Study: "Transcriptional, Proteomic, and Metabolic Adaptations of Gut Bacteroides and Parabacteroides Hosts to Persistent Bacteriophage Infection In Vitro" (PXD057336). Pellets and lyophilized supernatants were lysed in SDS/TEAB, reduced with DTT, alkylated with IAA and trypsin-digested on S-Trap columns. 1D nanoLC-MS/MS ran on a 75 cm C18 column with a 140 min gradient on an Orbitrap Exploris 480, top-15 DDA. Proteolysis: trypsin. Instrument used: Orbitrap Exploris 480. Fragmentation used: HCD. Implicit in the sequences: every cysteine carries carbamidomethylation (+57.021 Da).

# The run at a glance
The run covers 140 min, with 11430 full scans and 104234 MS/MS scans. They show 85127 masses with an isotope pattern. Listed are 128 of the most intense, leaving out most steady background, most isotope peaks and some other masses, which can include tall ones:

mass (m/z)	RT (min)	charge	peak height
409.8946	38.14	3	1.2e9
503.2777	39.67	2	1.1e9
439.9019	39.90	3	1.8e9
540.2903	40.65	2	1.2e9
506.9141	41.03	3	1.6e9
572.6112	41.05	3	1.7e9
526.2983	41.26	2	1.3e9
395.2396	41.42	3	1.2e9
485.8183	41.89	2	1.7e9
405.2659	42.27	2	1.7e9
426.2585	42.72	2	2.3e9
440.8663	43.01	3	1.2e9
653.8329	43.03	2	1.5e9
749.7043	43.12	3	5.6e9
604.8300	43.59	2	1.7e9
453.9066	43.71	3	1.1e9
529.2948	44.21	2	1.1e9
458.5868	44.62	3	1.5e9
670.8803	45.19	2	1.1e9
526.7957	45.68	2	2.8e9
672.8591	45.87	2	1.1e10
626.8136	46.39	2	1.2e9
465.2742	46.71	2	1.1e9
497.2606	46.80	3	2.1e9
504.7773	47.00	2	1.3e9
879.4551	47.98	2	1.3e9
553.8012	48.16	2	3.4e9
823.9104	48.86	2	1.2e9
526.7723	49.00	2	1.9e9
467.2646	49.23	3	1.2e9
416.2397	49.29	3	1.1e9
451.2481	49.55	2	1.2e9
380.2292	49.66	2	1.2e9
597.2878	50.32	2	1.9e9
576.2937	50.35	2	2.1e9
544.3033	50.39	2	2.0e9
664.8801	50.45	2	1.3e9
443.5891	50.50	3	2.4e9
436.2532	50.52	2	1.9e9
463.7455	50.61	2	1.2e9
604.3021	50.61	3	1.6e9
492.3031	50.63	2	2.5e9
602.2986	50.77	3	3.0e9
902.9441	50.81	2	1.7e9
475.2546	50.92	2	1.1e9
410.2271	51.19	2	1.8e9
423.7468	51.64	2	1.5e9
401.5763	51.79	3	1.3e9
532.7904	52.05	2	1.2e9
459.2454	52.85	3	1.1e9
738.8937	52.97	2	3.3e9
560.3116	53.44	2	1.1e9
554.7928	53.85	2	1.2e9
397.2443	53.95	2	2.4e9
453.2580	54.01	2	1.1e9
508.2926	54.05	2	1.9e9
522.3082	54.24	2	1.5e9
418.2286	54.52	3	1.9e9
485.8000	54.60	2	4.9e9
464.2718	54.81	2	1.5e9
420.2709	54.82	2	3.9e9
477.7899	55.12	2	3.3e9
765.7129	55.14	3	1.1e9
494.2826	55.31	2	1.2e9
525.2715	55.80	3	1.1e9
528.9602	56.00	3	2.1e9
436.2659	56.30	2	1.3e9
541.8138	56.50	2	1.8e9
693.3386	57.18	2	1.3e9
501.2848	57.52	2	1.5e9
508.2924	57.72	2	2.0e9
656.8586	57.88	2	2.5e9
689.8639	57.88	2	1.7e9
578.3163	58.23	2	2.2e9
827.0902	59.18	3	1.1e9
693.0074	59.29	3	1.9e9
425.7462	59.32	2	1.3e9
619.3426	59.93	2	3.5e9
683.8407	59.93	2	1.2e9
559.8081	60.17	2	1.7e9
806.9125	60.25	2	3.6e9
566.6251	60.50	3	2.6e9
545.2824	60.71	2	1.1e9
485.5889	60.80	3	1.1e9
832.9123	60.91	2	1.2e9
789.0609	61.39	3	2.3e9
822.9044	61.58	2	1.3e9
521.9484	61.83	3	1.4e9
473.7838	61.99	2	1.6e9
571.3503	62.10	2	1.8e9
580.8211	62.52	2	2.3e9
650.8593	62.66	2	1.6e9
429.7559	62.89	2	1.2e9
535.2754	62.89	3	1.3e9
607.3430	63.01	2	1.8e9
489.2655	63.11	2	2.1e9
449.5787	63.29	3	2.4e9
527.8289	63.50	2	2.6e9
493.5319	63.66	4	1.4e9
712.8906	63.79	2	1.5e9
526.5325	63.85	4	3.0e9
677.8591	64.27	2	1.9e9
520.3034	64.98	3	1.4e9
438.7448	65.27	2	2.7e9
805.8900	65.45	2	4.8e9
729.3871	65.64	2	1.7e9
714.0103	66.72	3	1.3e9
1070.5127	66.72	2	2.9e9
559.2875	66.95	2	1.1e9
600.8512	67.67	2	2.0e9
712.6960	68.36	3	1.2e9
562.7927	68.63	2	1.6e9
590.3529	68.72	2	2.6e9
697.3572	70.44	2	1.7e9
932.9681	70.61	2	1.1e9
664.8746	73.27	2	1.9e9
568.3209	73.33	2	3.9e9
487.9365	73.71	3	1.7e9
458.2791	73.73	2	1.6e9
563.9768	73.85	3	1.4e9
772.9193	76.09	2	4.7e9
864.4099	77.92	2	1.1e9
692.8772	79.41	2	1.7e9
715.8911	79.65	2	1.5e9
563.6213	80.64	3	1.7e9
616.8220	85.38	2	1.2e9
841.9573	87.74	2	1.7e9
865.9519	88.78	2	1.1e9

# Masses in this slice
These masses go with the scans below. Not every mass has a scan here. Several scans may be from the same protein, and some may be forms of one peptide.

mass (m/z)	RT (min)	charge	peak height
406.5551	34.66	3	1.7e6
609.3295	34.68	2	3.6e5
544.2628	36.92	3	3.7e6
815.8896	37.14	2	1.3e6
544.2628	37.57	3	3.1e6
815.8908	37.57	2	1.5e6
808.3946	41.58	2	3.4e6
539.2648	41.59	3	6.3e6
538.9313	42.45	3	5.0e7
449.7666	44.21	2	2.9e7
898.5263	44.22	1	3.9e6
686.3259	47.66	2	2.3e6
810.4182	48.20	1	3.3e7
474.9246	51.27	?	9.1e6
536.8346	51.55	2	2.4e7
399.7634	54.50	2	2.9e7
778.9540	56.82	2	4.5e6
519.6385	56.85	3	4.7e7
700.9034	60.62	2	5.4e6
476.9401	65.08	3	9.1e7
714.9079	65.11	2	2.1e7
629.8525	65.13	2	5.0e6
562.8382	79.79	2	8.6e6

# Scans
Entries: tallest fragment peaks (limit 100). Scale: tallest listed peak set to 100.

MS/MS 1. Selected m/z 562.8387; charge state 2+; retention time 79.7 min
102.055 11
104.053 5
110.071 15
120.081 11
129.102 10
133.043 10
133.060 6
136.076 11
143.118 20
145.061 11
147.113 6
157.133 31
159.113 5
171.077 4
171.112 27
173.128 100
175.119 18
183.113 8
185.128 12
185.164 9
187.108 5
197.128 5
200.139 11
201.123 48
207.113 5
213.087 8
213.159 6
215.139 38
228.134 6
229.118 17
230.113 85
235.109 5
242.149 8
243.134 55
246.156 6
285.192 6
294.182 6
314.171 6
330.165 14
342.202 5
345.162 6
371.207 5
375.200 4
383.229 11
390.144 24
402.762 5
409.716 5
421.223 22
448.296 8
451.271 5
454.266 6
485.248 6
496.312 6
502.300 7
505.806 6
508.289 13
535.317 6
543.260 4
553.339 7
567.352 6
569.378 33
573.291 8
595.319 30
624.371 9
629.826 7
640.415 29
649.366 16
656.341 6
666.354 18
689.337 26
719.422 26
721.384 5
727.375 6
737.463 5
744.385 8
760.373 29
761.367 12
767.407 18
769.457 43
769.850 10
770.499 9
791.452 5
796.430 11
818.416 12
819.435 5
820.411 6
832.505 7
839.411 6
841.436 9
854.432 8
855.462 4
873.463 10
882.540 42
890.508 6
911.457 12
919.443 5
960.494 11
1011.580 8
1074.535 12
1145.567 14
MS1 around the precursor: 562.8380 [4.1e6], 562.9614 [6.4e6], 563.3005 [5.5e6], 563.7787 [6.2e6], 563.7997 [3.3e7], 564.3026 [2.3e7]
Likeliest peptide: LEIEAPLIAR (prob. 99%)
From: Bifunctional dihydroorotate dehydrogenase B NAD binding subunit/NADPH-dependent glutamate synthase (DWW10_22030, A0A412XTX7, Bacteroides intestinalis)
Labelled peaks:
102.06,imm E
175.12,y1
215.14,a2
243.13,b2
246.16,y2
285.19,y5++
314.17,IEA internal
569.38,y5
640.42,y6
769.46,y7
882.54,y8
1011.58,y9
Probably co-isolated: SLEVIANSLAGFNHSK, charge 3, m/z 562.96; its peaks: y1 147.11, b2 201.12, b3 330.17, y4 485.25, y6 689.34, y7 760.37, y8 873.46, y9 960.49, y10 1074.54, y11 1145.57

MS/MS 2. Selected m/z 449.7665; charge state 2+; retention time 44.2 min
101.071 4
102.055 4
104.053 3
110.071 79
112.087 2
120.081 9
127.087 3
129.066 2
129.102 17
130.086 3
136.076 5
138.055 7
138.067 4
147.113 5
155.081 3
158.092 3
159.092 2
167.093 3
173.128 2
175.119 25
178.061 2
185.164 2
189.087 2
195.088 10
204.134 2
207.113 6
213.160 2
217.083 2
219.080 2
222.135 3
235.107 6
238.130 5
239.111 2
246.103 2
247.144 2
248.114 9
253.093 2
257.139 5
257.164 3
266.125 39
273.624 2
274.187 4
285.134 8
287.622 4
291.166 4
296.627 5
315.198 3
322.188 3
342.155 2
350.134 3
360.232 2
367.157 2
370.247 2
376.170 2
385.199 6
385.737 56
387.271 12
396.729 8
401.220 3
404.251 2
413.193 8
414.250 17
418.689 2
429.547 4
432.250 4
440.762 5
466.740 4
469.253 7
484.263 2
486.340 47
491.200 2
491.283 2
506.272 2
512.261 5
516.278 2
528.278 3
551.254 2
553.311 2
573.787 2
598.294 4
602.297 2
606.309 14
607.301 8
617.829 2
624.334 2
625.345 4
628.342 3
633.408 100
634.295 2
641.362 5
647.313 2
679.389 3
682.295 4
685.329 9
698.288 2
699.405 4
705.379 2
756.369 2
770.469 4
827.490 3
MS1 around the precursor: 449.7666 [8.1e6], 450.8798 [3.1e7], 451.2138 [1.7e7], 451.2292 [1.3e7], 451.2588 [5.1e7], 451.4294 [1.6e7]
Likeliest peptide: AGHFVIVR (prob. 99%)
From: Bifunctional dihydroorotate dehydrogenase B NAD binding subunit/NADPH-dependent glutamate synthase (DWW10_22030, A0A412XTX7, Bacteroides intestinalis)
Labelled peaks:
101.07,a2
110.07,imm H
112.09,imm R-NH3
120.08,imm F
129.07,b2
158.09,y1-NH3
167.09,GH-CO internal
175.12,y1
185.16,VI-CO internal
195.09,GH internal
213.16,VI internal
238.13,a3
247.14,FV internal
248.11,b3-H2O
257.14,HF-CO internal
257.16,y2-NH3
266.13,b3
274.19,y2
285.13,HF internal
342.16,GHF internal
370.25,y3-NH3
385.20,a4
385.74,y6++
387.27,y3
413.19,b4
414.25,y7++
440.76,prec-H2O++
484.26,a5
486.34,y4
512.26,b5
625.35,b6
633.41,y5
770.47,y6
827.49,y7
Probably co-isolated: THHDTASEFFR, charge 3, m/z 449.87; its peaks: b2 239.11, y2 322.19, b3 376.17, y3 469.25, b4 491.20, y4 598.29, y5 685.33, y6 756.37

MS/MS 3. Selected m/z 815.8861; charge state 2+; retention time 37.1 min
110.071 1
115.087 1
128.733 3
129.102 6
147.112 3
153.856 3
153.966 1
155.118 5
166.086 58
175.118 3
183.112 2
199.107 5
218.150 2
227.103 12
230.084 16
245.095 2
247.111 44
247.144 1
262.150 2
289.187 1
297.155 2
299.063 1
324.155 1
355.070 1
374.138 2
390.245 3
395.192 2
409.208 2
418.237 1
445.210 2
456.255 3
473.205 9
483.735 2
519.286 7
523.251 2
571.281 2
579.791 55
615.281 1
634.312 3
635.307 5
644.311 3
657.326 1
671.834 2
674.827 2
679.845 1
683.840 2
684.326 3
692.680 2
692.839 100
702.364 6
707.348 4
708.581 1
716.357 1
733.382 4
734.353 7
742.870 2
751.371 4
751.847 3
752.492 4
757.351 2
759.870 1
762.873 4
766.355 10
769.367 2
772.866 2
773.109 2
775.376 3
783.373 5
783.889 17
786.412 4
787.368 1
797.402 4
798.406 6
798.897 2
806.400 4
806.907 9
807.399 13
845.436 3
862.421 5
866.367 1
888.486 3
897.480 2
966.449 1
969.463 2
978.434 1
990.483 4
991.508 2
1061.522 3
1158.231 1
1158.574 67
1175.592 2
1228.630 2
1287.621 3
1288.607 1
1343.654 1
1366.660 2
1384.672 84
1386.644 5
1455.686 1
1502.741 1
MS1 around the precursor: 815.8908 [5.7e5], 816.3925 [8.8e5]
Likeliest peptide: VM[Oxidation]PEPAQEVDEKSR (prob. 90%)
From: a variant or close relative of Bifunctional dihydroorotate dehydrogenase B NAD binding subunit/NADPH-dependent glutamate synthase (DWW10_22030, A0A412XTX7, Bacteroides intestinalis)
Labelled peaks:
175.12,y1
183.11,b2-CH4SO
199.11,PE-CO internal
227.10,PE internal
245.10,M[Oxidation]P internal
247.11,b2
262.15,y2
297.16,PAQ internal
324.16,PEP internal
374.14,M[Oxidation]PE internal
390.25,y3
395.19,PEPA internal
409.21,b4-CH4SO
445.21,a4
473.21,b4
519.29,y4
523.25,PEPAQ internal
571.28,y10-NH3++
579.79,y10++
634.31,y5
635.31,y11-H2O++
644.31,y11++
683.84,y12-H2O++
684.33,y12-NH3++
692.84,y12++
716.36,y6-NH3
733.38,y6
734.35,y13-CH4SO++
757.35,y13-H2O++
766.36,y13++
783.89,prec-CH4SO++
862.42,y7
990.48,y8
1061.52,y9
1158.57,y10
1287.62,y11
1366.66,y12-H2O
1384.67,y12
Probably co-isolated: ARLDKSDEEAINAAK, charge 2, m/z 815.93; its peaks: y1 147.11, y2 218.15, y3 289.19, b4 456.26, b7 786.41, y8 845.44, y11 1175.59

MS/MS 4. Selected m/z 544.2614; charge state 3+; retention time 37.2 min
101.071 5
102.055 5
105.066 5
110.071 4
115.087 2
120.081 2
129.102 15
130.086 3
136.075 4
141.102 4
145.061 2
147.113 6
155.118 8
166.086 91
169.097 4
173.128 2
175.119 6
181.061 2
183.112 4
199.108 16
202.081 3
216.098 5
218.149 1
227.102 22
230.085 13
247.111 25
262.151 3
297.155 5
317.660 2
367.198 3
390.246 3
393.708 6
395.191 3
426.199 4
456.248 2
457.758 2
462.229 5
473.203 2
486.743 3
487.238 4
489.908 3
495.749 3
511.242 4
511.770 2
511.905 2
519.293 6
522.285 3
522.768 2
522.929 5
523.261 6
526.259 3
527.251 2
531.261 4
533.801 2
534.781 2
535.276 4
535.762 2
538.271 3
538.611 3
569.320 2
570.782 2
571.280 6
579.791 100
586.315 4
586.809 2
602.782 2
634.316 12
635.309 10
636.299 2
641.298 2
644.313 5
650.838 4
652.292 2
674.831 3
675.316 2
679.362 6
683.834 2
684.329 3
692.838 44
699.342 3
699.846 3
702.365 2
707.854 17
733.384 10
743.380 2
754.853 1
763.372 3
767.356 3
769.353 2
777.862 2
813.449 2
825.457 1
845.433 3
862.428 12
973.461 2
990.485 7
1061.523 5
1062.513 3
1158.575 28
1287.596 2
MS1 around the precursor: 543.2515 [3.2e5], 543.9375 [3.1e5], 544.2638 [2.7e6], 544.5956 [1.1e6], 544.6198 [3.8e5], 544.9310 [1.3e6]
The same neutral mass as scan 3, at another charge and at about the same time. Recurring here: scan 3's y6, y7, y8, y9, y10, y10++, y11++ and y12++.
Likeliest peptide: VM[Oxidation]PEPAQEVDEKSR (prob. 99%)
From: a variant or close relative of Bifunctional dihydroorotate dehydrogenase B NAD binding subunit/NADPH-dependent glutamate synthase (DWW10_22030, A0A412XTX7, Bacteroides intestinalis)
Labelled peaks:
101.07,imm Q
102.06,imm E
141.10,PA-CO internal
169.10,PA internal
175.12,y1
183.11,b2-CH4SO
199.11,PE-CO internal
227.10,PE internal
247.11,b2
262.15,y2
297.16,PAQ internal
317.66,y5++
367.20,y6++
390.25,y3
395.19,PEPA internal
426.20,EPAQ internal
462.23,y12+++
473.20,b4
486.74,y8-H2O++
487.24,y8-NH3++
495.75,y8++
511.24,y13+++
519.29,y4
522.93,prec-CH4SO+++
523.26,prec-CH4SO+++ iso1
531.26,y9++
570.78,y10-H2O++
571.28,y10-NH3++
579.79,y10++
634.32,y5
635.31,y11-H2O++
641.30,b6
644.31,y11++
652.29,PEPAQE internal
683.83,y12-H2O++
684.33,y12-NH3++
692.84,y12++
733.38,y6
769.35,b7
862.43,y7
973.46,y8-NH3
990.49,y8
1061.52,y9
1158.58,y10

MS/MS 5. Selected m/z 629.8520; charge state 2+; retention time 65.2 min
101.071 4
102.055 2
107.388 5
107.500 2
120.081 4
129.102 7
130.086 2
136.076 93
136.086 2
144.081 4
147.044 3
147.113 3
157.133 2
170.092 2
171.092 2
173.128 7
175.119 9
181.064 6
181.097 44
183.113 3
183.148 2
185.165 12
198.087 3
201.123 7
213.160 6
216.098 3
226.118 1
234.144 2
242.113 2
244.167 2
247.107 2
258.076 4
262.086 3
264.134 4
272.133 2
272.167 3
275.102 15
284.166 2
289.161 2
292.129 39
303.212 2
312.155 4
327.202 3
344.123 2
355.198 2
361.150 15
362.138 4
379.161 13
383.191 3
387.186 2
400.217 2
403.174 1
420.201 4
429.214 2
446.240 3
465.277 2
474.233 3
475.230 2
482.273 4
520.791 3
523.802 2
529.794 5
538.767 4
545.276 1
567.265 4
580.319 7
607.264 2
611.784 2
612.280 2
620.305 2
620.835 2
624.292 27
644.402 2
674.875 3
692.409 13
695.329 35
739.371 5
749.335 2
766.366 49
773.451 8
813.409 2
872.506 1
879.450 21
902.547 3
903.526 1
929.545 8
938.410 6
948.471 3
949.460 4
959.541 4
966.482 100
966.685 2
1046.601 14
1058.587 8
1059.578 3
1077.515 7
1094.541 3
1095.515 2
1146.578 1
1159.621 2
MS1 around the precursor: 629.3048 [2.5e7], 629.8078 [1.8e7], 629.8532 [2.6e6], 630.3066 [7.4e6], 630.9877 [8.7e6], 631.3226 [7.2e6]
Likeliest peptide: VTEGVEEVIKR (prob. 90%)
From: Bifunctional dihydroorotate dehydrogenase B NAD binding subunit/NADPH-dependent glutamate synthase (DWW10_22030, A0A412XTX7, Bacteroides intestinalis)
Labelled peaks:
102.06,imm E
173.13,a2
175.12,y1
183.11,b2-H2O
201.12,b2
303.21,y2
312.16,b3-H2O
387.19,b4
465.28,y8++
520.79,y9-H2O++
529.79,y9++
580.32,y10++
644.40,y5
773.45,y6
872.51,y7
929.55,y8
1058.59,y9
1159.62,y10

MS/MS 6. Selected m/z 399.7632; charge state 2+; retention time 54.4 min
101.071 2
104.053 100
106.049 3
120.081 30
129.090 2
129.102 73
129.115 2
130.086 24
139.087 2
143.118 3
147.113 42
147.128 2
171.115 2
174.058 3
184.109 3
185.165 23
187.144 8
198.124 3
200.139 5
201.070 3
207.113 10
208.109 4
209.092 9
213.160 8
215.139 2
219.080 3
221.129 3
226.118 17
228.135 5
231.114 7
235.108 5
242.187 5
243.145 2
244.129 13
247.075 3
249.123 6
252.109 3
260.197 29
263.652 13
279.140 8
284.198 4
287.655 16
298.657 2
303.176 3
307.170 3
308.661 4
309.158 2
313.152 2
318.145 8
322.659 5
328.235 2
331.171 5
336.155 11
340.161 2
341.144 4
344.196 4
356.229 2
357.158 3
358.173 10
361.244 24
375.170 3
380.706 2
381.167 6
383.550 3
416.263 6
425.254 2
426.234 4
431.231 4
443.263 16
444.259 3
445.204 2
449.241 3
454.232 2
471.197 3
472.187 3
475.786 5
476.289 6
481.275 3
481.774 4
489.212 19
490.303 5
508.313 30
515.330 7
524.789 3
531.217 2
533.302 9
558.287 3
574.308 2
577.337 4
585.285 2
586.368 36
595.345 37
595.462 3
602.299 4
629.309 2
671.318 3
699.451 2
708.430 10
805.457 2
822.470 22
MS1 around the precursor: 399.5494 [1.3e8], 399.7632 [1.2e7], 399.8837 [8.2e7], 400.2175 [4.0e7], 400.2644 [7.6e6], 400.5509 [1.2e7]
Likeliest peptide: VIAVLAGR (prob. 90%)
From: Bifunctional dihydroorotate dehydrogenase B NAD binding subunit/NADPH-dependent glutamate synthase (DWW10_22030, A0A412XTX7, Bacteroides intestinalis)
Labelled peaks:
129.12,imm R
185.17,a2
213.16,b2
284.20,b3
303.18,y3
416.26,y4
515.33,y5
586.37,y6
699.45,y7
Probably co-isolated: MDKNISFTLK, charge 3, m/z 399.55; its peaks: y1 147.11, b2 247.08, y2 260.20, y3 361.24, b3 375.17, b4 489.21, y4 508.31, y5 595.35, b5 602.30, y6 708.43, y7 822.47

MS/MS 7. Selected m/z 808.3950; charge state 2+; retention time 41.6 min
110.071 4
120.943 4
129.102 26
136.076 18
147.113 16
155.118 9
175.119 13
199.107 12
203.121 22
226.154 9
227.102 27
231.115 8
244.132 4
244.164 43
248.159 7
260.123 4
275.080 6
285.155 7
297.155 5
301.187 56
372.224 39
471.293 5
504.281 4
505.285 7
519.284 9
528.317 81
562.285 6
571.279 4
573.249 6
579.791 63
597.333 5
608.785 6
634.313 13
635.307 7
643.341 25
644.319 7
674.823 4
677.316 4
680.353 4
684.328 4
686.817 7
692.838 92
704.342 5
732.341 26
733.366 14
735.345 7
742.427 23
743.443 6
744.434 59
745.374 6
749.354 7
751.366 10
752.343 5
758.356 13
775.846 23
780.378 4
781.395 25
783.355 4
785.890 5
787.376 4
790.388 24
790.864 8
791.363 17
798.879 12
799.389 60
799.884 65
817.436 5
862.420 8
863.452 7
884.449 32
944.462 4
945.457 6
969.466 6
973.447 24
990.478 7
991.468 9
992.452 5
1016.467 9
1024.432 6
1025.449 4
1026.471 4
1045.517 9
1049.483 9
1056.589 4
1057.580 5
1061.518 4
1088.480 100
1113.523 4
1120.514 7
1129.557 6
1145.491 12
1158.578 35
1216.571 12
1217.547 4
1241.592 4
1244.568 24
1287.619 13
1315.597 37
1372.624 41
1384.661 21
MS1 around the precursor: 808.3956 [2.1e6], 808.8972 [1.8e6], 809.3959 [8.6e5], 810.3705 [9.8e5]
Likeliest peptide: VMPEPAQEVDEKSR as its M+1 isotope (prob. 99%)
From: a variant or close relative of Bifunctional dihydroorotate dehydrogenase B NAD binding subunit/NADPH-dependent glutamate synthase (DWW10_22030, A0A412XTX7, Bacteroides intestinalis)
Labelled peaks:
175.12,y1
203.12,a2
231.12,b2
297.16,PAQ internal
519.28,y4
571.28,y10-NH3++
579.79,y10++
634.31,y5
635.31,y11-H2O++
644.32,y11++
677.32,b12++
684.33,y12-NH3++
692.84,y12++
735.35,b7-H2O
749.35,y13-H2O++
758.36,y13++
798.88,prec-H2O++
799.39,prec-NH3++
799.88,prec-NH3++ iso1
862.42,y7
973.45,y8-NH3
990.48,y8
1061.52,y9
1158.58,y10
1287.62,y11
1384.66,y12

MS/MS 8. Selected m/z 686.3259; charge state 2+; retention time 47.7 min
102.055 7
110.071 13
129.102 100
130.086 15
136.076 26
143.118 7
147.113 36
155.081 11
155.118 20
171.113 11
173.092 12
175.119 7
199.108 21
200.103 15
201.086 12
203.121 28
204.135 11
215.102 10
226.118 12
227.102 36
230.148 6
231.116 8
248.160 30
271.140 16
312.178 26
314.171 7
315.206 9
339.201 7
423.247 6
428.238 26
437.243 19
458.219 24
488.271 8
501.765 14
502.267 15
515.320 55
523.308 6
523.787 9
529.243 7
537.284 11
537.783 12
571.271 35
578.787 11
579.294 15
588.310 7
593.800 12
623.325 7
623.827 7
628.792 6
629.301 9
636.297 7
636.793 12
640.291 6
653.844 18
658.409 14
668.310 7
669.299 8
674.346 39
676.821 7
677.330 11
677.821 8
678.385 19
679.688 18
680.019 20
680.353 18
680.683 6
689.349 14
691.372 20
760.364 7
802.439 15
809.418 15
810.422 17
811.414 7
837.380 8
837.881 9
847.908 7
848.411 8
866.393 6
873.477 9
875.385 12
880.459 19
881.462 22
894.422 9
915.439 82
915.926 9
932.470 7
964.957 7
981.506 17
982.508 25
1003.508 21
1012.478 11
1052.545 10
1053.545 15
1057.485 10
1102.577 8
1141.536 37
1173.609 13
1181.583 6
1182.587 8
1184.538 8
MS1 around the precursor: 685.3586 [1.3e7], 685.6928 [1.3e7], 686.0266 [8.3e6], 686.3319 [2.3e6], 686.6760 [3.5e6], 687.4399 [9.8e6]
Likeliest peptide: VMPEPAQEVDEK (prob. 90%)
From: a variant or close relative of Bifunctional dihydroorotate dehydrogenase B NAD binding subunit/NADPH-dependent glutamate synthase (DWW10_22030, A0A412XTX7, Bacteroides intestinalis)
Labelled peaks:
102.06,imm E
129.10,y1-H2O
130.09,y1-NH3
147.11,y1
203.12,a2
231.12,b2
458.22,y8++
571.27,y10++
636.79,y11++
915.44,y8
1141.54,y10
Probably co-isolated: LRSTTDKAEATAMYPGITK, charge 3, m/z 685.36; its peaks: y2 248.16, y5 515.32, b6 674.35, y6 678.39, b7 802.44, y7 809.42, b8 873.48, y8 880.46, y9 981.51, y10 1052.55, y11 1181.58

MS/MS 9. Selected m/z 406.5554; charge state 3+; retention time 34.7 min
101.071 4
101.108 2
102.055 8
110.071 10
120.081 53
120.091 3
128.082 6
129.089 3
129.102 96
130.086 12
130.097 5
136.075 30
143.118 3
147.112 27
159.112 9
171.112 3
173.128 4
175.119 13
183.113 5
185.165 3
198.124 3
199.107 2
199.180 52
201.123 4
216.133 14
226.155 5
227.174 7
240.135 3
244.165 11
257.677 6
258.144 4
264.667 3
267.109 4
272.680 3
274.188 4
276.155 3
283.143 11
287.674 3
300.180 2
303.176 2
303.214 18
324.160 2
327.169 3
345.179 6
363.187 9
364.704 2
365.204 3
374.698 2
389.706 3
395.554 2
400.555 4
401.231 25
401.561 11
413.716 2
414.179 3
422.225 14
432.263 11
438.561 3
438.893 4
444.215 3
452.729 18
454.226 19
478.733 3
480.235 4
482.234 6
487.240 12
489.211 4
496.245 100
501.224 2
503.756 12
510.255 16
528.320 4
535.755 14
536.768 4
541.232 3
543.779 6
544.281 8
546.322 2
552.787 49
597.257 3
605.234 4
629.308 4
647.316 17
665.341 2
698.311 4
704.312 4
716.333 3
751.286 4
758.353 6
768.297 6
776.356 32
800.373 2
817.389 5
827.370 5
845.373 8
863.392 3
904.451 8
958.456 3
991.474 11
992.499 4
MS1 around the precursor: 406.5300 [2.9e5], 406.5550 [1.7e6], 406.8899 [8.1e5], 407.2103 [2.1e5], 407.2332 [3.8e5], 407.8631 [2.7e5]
Likeliest peptide: IISKEHFSEK (prob. 99%)
From: Bifunctional dihydroorotate dehydrogenase B NAD binding subunit/NADPH-dependent glutamate synthase (DWW10_22030, A0A412XTX7, Bacteroides intestinalis)
Labelled peaks:
101.11,imm K
102.06,imm E
110.07,imm H
120.08,imm F
129.10,y1-H2O
130.09,y1-NH3
147.11,y1
173.13,IS-CO internal
183.11,IS-H2O internal
198.12,SK-H2O internal
199.18,a2
201.12,IS internal
216.13,SK internal
227.17,b2
258.14,y2-H2O
267.11,EH internal
276.16,y2
324.16,y5++
345.18,y3-H2O
363.19,y3
400.56,prec-H2O+++
414.18,EHF internal
444.22,y7-NH3++
452.73,y7++
482.23,SKEH internal
487.24,y8-H2O++
496.25,y8++
510.26,y4
543.78,y9-H2O++
544.28,y9-H2O++ iso1
552.79,y9++
629.31,y5-H2O
647.32,y5
776.36,y6
904.45,y7
991.47,y8

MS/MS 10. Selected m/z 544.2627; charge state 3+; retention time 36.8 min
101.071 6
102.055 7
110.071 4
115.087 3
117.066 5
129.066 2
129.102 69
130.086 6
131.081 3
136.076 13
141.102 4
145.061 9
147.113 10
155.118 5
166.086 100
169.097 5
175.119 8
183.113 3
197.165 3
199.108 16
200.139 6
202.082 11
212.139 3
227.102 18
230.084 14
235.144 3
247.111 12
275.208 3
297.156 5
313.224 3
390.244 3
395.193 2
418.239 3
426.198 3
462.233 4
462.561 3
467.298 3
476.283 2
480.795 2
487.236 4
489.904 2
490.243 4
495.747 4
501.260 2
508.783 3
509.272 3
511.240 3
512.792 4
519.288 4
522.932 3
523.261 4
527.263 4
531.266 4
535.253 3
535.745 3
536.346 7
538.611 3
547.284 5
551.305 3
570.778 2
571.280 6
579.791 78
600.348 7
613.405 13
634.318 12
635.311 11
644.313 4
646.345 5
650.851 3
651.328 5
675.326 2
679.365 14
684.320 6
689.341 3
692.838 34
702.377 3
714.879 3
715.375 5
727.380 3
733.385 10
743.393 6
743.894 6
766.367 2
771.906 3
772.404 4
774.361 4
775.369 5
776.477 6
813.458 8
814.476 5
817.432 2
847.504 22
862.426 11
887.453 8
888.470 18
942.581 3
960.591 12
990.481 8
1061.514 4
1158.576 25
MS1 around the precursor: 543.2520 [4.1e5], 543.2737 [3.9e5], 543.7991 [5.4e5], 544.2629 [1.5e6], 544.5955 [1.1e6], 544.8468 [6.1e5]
Same precursor as scan 4 and at about the same time. Shared peaks include scan 4's y8++, y9, y9++, y10, y10++, y11++, y12++ and y13+++.
Likeliest peptide: VM[Oxidation]PEPAQEVDEKSR (prob. 99%)
From: a variant or close relative of Bifunctional dihydroorotate dehydrogenase B NAD binding subunit/NADPH-dependent glutamate synthase (DWW10_22030, A0A412XTX7, Bacteroides intestinalis)
Labelled peaks:
101.07,imm Q
102.06,imm E
175.12,y1
183.11,b2-CH4SO
247.11,b2
297.16,PAQ internal
390.24,y3
395.19,PEPA internal
426.20,EPAQ internal
487.24,y8-NH3++
495.75,y8++
511.24,y13+++
519.29,y4
522.93,prec-CH4SO+++
531.27,y9++
571.28,y10-NH3++
579.79,y10++
634.32,y5
635.31,y11-H2O++
644.31,y11++
684.32,y12-NH3++
692.84,y12++
715.38,y6-H2O
733.39,y6
862.43,y7
990.48,y8
1061.51,y9
1158.58,y10

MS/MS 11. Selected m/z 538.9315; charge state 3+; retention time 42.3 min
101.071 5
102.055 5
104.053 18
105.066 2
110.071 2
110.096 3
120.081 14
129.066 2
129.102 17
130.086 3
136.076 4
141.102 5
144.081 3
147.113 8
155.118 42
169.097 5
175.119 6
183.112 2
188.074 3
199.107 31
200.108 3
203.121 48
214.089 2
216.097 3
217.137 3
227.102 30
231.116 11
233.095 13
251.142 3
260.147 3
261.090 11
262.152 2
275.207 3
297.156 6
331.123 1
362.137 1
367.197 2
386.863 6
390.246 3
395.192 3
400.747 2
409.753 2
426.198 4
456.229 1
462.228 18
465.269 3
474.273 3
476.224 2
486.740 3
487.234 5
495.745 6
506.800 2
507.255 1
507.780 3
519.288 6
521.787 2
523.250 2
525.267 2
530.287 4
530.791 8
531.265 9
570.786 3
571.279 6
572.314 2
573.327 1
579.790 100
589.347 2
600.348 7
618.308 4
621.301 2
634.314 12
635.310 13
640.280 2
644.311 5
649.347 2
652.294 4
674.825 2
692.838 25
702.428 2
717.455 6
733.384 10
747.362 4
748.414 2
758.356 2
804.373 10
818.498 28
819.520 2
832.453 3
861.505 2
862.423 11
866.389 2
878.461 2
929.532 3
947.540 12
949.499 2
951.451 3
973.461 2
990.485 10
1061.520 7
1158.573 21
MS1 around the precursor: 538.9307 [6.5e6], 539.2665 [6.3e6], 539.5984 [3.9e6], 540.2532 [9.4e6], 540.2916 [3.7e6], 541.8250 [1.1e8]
Compared with scan 3, this peptide measures about 15.98 Da lighter. The peaks in common include scan 3's y6, y7, y8, y9, y10, y10++, y11++ and y12++. Shifted by that mass, divided by the ion's charge: that scan's y13++ to 758.36.
Likeliest peptide: VMPEPAQEVDEKSR (prob. 99%)
From: a variant or close relative of Bifunctional dihydroorotate dehydrogenase B NAD binding subunit/NADPH-dependent glutamate synthase (DWW10_22030, A0A412XTX7, Bacteroides intestinalis)
Labelled peaks:
101.07,imm Q
102.06,imm E
104.05,imm M
141.10,PA-CO internal
169.10,PA internal
175.12,y1
199.11,PE-CO internal
200.11,PE-CO internal iso1
203.12,a2
227.10,PE internal
231.12,b2
251.14,y4-H2O++
260.15,y4++
262.15,y2
297.16,PAQ internal
367.20,y6++
390.25,y3
395.19,PEPA internal
426.20,EPAQ internal
462.23,y12+++
486.74,y8-H2O++
487.23,y8-NH3++
495.75,y8++
519.29,y4
523.25,PEPAQ internal
525.27,PAQEV internal
531.27,y9++
570.79,y10-H2O++
571.28,y10-NH3++
579.79,y10++
634.31,y5
635.31,y11-H2O++
644.31,y11++
652.29,PEPAQE internal
692.84,y12++
733.38,y6
758.36,y13++
862.42,y7
973.46,y8-NH3
990.49,y8
1061.52,y9
1158.57,y10

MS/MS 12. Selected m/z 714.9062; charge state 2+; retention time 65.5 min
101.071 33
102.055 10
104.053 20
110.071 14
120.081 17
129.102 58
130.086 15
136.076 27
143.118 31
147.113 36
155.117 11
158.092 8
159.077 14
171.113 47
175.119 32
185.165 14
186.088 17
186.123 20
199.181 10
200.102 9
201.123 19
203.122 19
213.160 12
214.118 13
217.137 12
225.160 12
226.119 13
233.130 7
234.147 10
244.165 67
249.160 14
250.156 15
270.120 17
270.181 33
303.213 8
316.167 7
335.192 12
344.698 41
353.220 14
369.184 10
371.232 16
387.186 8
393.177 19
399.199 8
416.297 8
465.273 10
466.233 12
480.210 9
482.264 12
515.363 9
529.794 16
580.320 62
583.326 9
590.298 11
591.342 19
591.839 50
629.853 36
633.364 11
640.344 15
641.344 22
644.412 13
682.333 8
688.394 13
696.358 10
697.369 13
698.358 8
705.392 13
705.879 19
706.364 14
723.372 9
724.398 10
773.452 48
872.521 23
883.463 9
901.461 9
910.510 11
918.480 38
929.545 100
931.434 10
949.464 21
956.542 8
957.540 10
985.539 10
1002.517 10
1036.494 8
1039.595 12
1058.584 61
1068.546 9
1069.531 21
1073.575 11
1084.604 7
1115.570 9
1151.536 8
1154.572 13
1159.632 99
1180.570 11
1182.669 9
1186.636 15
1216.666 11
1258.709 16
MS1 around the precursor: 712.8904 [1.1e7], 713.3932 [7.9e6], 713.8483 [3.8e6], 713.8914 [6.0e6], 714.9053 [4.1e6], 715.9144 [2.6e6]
Against scan 5, this peptide measures about 170.11 Da heavier. The two peak together, so the shorter may have broken off the longer in the ion source. Shared peaks include that scan's y6, y7, y8, y8++, y9, y9++, y10 and y10++. Moved by the same mass: scan 5's b2 to 371.23 (b4 here).
Likeliest peptide: GLVTEGVEEVIKR (prob. 99%)
From: Bifunctional dihydroorotate dehydrogenase B NAD binding subunit/NADPH-dependent glutamate synthase (DWW10_22030, A0A412XTX7, Bacteroides intestinalis)
Labelled peaks:
102.06,imm E
143.12,a2
158.09,y1-NH3
171.11,b2
175.12,y1
270.18,b3
303.21,y2
353.22,b4-H2O
371.23,b4
387.19,VTEG internal
416.30,y3
465.27,y8++
482.26,b5-H2O
515.36,y4
529.79,y9++
580.32,y10++
629.85,y11++
644.41,y5
773.45,y6
872.52,y7
929.55,y8
1058.58,y9
1159.63,y10
1258.71,y11

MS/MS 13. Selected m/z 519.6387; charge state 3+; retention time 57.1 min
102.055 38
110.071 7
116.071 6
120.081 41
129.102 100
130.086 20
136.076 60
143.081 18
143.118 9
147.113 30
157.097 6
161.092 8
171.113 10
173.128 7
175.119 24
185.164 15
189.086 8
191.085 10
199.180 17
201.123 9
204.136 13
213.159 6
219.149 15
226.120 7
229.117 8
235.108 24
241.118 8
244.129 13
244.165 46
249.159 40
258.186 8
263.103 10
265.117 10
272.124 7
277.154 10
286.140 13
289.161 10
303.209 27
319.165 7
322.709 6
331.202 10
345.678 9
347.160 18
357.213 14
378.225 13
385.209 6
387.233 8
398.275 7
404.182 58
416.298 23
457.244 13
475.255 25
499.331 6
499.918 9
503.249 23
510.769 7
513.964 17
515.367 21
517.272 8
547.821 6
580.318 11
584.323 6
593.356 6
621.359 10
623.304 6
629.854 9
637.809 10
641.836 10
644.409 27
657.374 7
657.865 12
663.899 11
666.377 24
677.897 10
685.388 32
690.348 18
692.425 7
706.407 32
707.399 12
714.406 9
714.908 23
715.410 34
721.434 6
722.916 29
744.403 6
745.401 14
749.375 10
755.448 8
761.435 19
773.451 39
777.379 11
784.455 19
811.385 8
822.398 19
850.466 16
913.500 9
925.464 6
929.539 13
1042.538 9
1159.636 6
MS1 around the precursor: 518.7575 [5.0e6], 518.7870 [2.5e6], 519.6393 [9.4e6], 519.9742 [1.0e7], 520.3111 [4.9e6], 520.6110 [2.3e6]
Against scan 12, this peptide measures about 128.10 Da heavier. Recurring here: scan 12's y3, y4, y5, y6, y8, y10, y10++ and y11++. Shifted by that mass: scan 12's b3 to 398.28 (b4 here), b4 to 499.33 (b5 here).
Likeliest peptide: KGLVTEGVEEVIKR (prob. 99%)
From: Bifunctional dihydroorotate dehydrogenase B NAD binding subunit/NADPH-dependent glutamate synthase (DWW10_22030, A0A412XTX7, Bacteroides intestinalis)
Labelled peaks:
102.06,imm E
175.12,y1
258.19,y4++
286.14,EGV internal
303.21,y2
322.71,y5++
378.23,y6-H2O++
387.23,y6++
398.28,b4
416.30,y3
499.33,b5
513.96,prec-NH3+++
515.37,y4
580.32,y10++
629.85,y11++
644.41,y5
685.39,b7
714.91,y13++
715.41,y13++ iso1
755.45,y6-H2O
773.45,y6
784.46,b8
913.50,b9
929.54,y8
1042.54,b10
1159.64,y10

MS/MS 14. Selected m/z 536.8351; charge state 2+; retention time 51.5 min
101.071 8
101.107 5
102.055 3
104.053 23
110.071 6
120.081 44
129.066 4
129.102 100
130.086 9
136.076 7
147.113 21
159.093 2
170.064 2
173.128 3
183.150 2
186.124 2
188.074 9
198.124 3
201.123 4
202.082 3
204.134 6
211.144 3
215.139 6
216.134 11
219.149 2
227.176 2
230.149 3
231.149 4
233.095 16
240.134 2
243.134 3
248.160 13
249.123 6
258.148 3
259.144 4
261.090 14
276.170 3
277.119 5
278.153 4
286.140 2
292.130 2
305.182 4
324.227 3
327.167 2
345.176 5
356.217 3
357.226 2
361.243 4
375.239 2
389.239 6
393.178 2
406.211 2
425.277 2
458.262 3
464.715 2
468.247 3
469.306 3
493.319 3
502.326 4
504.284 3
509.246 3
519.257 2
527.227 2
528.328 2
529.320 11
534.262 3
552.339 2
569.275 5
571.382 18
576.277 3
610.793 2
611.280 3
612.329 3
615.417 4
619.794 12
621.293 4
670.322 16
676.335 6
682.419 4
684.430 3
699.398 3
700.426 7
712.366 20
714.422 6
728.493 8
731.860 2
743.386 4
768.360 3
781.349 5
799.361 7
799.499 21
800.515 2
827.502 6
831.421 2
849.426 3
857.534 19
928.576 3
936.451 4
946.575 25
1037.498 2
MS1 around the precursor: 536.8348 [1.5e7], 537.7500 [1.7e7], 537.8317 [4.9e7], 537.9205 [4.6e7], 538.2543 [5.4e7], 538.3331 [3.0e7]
Likeliest peptide: SKELIILEK (prob. 99%)
From: Bifunctional dihydroorotate dehydrogenase B NAD binding subunit/NADPH-dependent glutamate synthase (DWW10_22030, A0A412XTX7, Bacteroides intestinalis)
Labelled peaks:
101.11,imm K
102.06,imm E
129.10,y1-H2O
130.09,y1-NH3
147.11,y1
198.12,b2-H2O
216.13,b2
258.15,y2-H2O
327.17,b3-H2O
345.18,b3
389.24,y3
458.26,b4
493.32,y8++
502.33,y4
684.43,b6
728.49,y6
857.53,y7
Probably co-isolated: KFVEPLITK, charge 2, m/z 537.83; its peaks: y2 248.16, b2 276.17, y3 361.24, b3 375.24, b4 504.28, y5 571.38, y6 700.43, b6 714.42, b7 827.50

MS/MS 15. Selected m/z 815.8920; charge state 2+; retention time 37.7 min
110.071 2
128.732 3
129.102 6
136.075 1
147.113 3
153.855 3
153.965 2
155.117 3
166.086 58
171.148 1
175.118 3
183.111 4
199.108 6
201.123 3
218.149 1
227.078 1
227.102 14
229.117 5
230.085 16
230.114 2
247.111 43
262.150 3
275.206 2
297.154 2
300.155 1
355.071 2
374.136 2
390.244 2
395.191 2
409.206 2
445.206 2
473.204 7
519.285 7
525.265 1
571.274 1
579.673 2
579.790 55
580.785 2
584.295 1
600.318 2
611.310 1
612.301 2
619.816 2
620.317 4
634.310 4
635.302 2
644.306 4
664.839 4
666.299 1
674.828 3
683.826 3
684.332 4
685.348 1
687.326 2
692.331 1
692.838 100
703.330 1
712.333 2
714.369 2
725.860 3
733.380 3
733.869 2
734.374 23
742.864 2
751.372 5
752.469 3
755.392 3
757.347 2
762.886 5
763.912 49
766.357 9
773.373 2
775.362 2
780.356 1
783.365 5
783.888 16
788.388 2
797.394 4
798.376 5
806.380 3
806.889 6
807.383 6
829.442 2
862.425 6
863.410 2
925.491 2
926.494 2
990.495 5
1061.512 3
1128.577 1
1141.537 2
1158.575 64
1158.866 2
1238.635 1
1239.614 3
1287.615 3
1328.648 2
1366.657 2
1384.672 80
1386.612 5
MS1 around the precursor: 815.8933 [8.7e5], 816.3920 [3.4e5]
Same neutral mass as scan 10, at another charge. The peaks in common include scan 10's y6, y7, y8, y9, y10, y10++, y11++ and y12++.
Likeliest peptide: VM[Oxidation]PEPAQEVDEKSR (prob. 99%)
From: a variant or close relative of Bifunctional dihydroorotate dehydrogenase B NAD binding subunit/NADPH-dependent glutamate synthase (DWW10_22030, A0A412XTX7, Bacteroides intestinalis)
Labelled peaks:
175.12,y1
183.11,b2-CH4SO
199.11,PE-CO internal
201.12,EV-CO internal
227.10,PE internal
229.12,EV internal
247.11,b2
262.15,y2
297.15,PAQ internal
374.14,M[Oxidation]PE internal
390.24,y3
395.19,PEPA internal
409.21,b4-CH4SO
473.20,b4
519.29,y4
525.27,PAQEV internal
571.27,y10-NH3++
579.79,y10++
634.31,y5
635.30,y11-H2O++
644.31,y11++
683.83,y12-H2O++
684.33,y12-NH3++
692.84,y12++
733.38,y6
757.35,y13-H2O++
766.36,y13++
783.89,prec-CH4SO++
806.89,prec-H2O++
807.38,prec-NH3++
862.43,y7
990.50,y8
1061.51,y9
1141.54,y10-NH3
1158.58,y10
1287.62,y11
1366.66,y12-H2O
1384.67,y12

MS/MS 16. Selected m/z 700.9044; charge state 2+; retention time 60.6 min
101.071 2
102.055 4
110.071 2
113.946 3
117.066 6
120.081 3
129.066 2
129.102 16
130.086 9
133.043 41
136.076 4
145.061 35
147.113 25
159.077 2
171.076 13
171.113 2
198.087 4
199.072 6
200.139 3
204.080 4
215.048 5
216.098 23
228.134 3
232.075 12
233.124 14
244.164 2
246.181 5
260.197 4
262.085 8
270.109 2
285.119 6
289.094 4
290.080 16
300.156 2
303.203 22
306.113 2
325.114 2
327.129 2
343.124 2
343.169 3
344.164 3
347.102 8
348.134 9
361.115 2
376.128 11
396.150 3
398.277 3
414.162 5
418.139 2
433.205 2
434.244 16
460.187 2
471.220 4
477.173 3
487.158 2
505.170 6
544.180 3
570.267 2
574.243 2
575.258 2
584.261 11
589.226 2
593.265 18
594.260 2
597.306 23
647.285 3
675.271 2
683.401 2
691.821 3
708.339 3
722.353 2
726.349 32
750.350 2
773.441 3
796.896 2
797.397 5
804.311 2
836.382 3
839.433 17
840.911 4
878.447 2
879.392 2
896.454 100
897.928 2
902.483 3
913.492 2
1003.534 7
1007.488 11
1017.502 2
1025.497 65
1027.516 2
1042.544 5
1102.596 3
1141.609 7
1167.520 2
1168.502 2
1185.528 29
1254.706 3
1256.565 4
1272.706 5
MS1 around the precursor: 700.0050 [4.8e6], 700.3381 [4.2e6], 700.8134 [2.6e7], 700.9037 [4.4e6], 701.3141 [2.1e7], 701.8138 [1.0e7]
Compared with scan 13, the neutral mass is about 156.10 Da lighter. Recurring here: scan 13's b4, b9 and b10. Moved by the same mass: scan 13's y2 to 147.11 (y1 here), y3 to 260.20 (y2 here), y8 to 773.44 (y7 here), y10 to 1003.53 (y9 here).
Likeliest peptide: KGLVTEGVEEVIK (prob. 99%)
From: Bifunctional dihydroorotate dehydrogenase B NAD binding subunit/NADPH-dependent glutamate synthase (DWW10_22030, A0A412XTX7, Bacteroides intestinalis)
Labelled peaks:
102.06,imm E
129.10,y1-H2O
130.09,y1-NH3
147.11,y1
260.20,y2
398.28,b4
773.44,y7
902.48,y8
913.49,b9
1003.53,y9
1042.54,b10
1102.60,y10
1141.61,b11
1254.71,b12
1272.71,y12
Probably co-isolated: SGACEGLEYMGVK, charge 2, m/z 700.81; its peaks: b2 145.06, b3 216.10, y2 246.18, y3 303.20, b4 376.13, y4 434.24, b5 505.17, y5 597.31, y6 726.35, y7 839.43, y8 896.45, y9 1025.50, y10 1185.53, y11 1256.57

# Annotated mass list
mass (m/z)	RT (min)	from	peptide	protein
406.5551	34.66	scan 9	IISKEHFSEK	Bifunctional dihydroorotate dehydrogenase B NAD binding subunit/NADPH-dependent glutamate synthase (A0A412XTX7)
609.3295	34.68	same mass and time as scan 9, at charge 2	IISKEHFSEK	Bifunctional dihydroorotate dehydrogenase B NAD binding subunit/NADPH-dependent glutamate synthase (A0A412XTX7)
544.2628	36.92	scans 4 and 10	VM[Oxidation]PEPAQEVDEKSR	a variant or close relative of Bifunctional dihydroorotate dehydrogenase B NAD binding subunit/NADPH-dependent glutamate synthase (A0A412XTX7)
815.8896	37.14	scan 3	VM[Oxidation]PEPAQEVDEKSR	a variant or close relative of Bifunctional dihydroorotate dehydrogenase B NAD binding subunit/NADPH-dependent glutamate synthase (A0A412XTX7)
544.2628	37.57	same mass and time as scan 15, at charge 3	VM[Oxidation]PEPAQEVDEKSR	a variant or close relative of Bifunctional dihydroorotate dehydrogenase B NAD binding subunit/NADPH-dependent glutamate synthase (A0A412XTX7)
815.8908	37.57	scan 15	VM[Oxidation]PEPAQEVDEKSR	a variant or close relative of Bifunctional dihydroorotate dehydrogenase B NAD binding subunit/NADPH-dependent glutamate synthase (A0A412XTX7)
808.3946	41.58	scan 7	VMPEPAQEVDEKSR as its M+1 isotope	a variant or close relative of Bifunctional dihydroorotate dehydrogenase B NAD binding subunit/NADPH-dependent glutamate synthase (A0A412XTX7)
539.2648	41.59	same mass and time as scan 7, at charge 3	VMPEPAQEVDEKSR as its M+1 isotope	a variant or close relative of Bifunctional dihydroorotate dehydrogenase B NAD binding subunit/NADPH-dependent glutamate synthase (A0A412XTX7)
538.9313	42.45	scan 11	VMPEPAQEVDEKSR	a variant or close relative of Bifunctional dihydroorotate dehydrogenase B NAD binding subunit/NADPH-dependent glutamate synthase (A0A412XTX7)
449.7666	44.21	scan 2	AGHFVIVR	Bifunctional dihydroorotate dehydrogenase B NAD binding subunit/NADPH-dependent glutamate synthase (A0A412XTX7)
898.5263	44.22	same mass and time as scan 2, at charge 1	AGHFVIVR	Bifunctional dihydroorotate dehydrogenase B NAD binding subunit/NADPH-dependent glutamate synthase (A0A412XTX7)
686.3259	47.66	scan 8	VMPEPAQEVDEK	a variant or close relative of Bifunctional dihydroorotate dehydrogenase B NAD binding subunit/NADPH-dependent glutamate synthase (A0A412XTX7)
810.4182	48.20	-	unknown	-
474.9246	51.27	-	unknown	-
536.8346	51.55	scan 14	SKELIILEK	Bifunctional dihydroorotate dehydrogenase B NAD binding subunit/NADPH-dependent glutamate synthase (A0A412XTX7)
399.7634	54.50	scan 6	VIAVLAGR	Bifunctional dihydroorotate dehydrogenase B NAD binding subunit/NADPH-dependent glutamate synthase (A0A412XTX7)
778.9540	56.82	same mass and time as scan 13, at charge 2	KGLVTEGVEEVIKR	Bifunctional dihydroorotate dehydrogenase B NAD binding subunit/NADPH-dependent glutamate synthase (A0A412XTX7)
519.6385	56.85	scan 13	KGLVTEGVEEVIKR	Bifunctional dihydroorotate dehydrogenase B NAD binding subunit/NADPH-dependent glutamate synthase (A0A412XTX7)
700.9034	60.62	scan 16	KGLVTEGVEEVIK	Bifunctional dihydroorotate dehydrogenase B NAD binding subunit/NADPH-dependent glutamate synthase (A0A412XTX7)
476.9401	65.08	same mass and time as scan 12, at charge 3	GLVTEGVEEVIKR	Bifunctional dihydroorotate dehydrogenase B NAD binding subunit/NADPH-dependent glutamate synthase (A0A412XTX7)
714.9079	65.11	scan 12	GLVTEGVEEVIKR	Bifunctional dihydroorotate dehydrogenase B NAD binding subunit/NADPH-dependent glutamate synthase (A0A412XTX7)
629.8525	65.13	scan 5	VTEGVEEVIKR	Bifunctional dihydroorotate dehydrogenase B NAD binding subunit/NADPH-dependent glutamate synthase (A0A412XTX7)
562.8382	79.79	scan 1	LEIEAPLIAR	Bifunctional dihydroorotate dehydrogenase B NAD binding subunit/NADPH-dependent glutamate synthase (A0A412XTX7)

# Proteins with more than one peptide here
- Scans 1, 2, 3, 4, 5, 6, 7, 8, 9, 10, 11, 12, 13, 14, 15 and 16: 11 peptides of Bifunctional dihydroorotate dehydrogenase B NAD binding subunit/NADPH-dependent glutamate synthase (DWW10_22030, A0A412XTX7, Bacteroides intestinalis) or of its close relatives.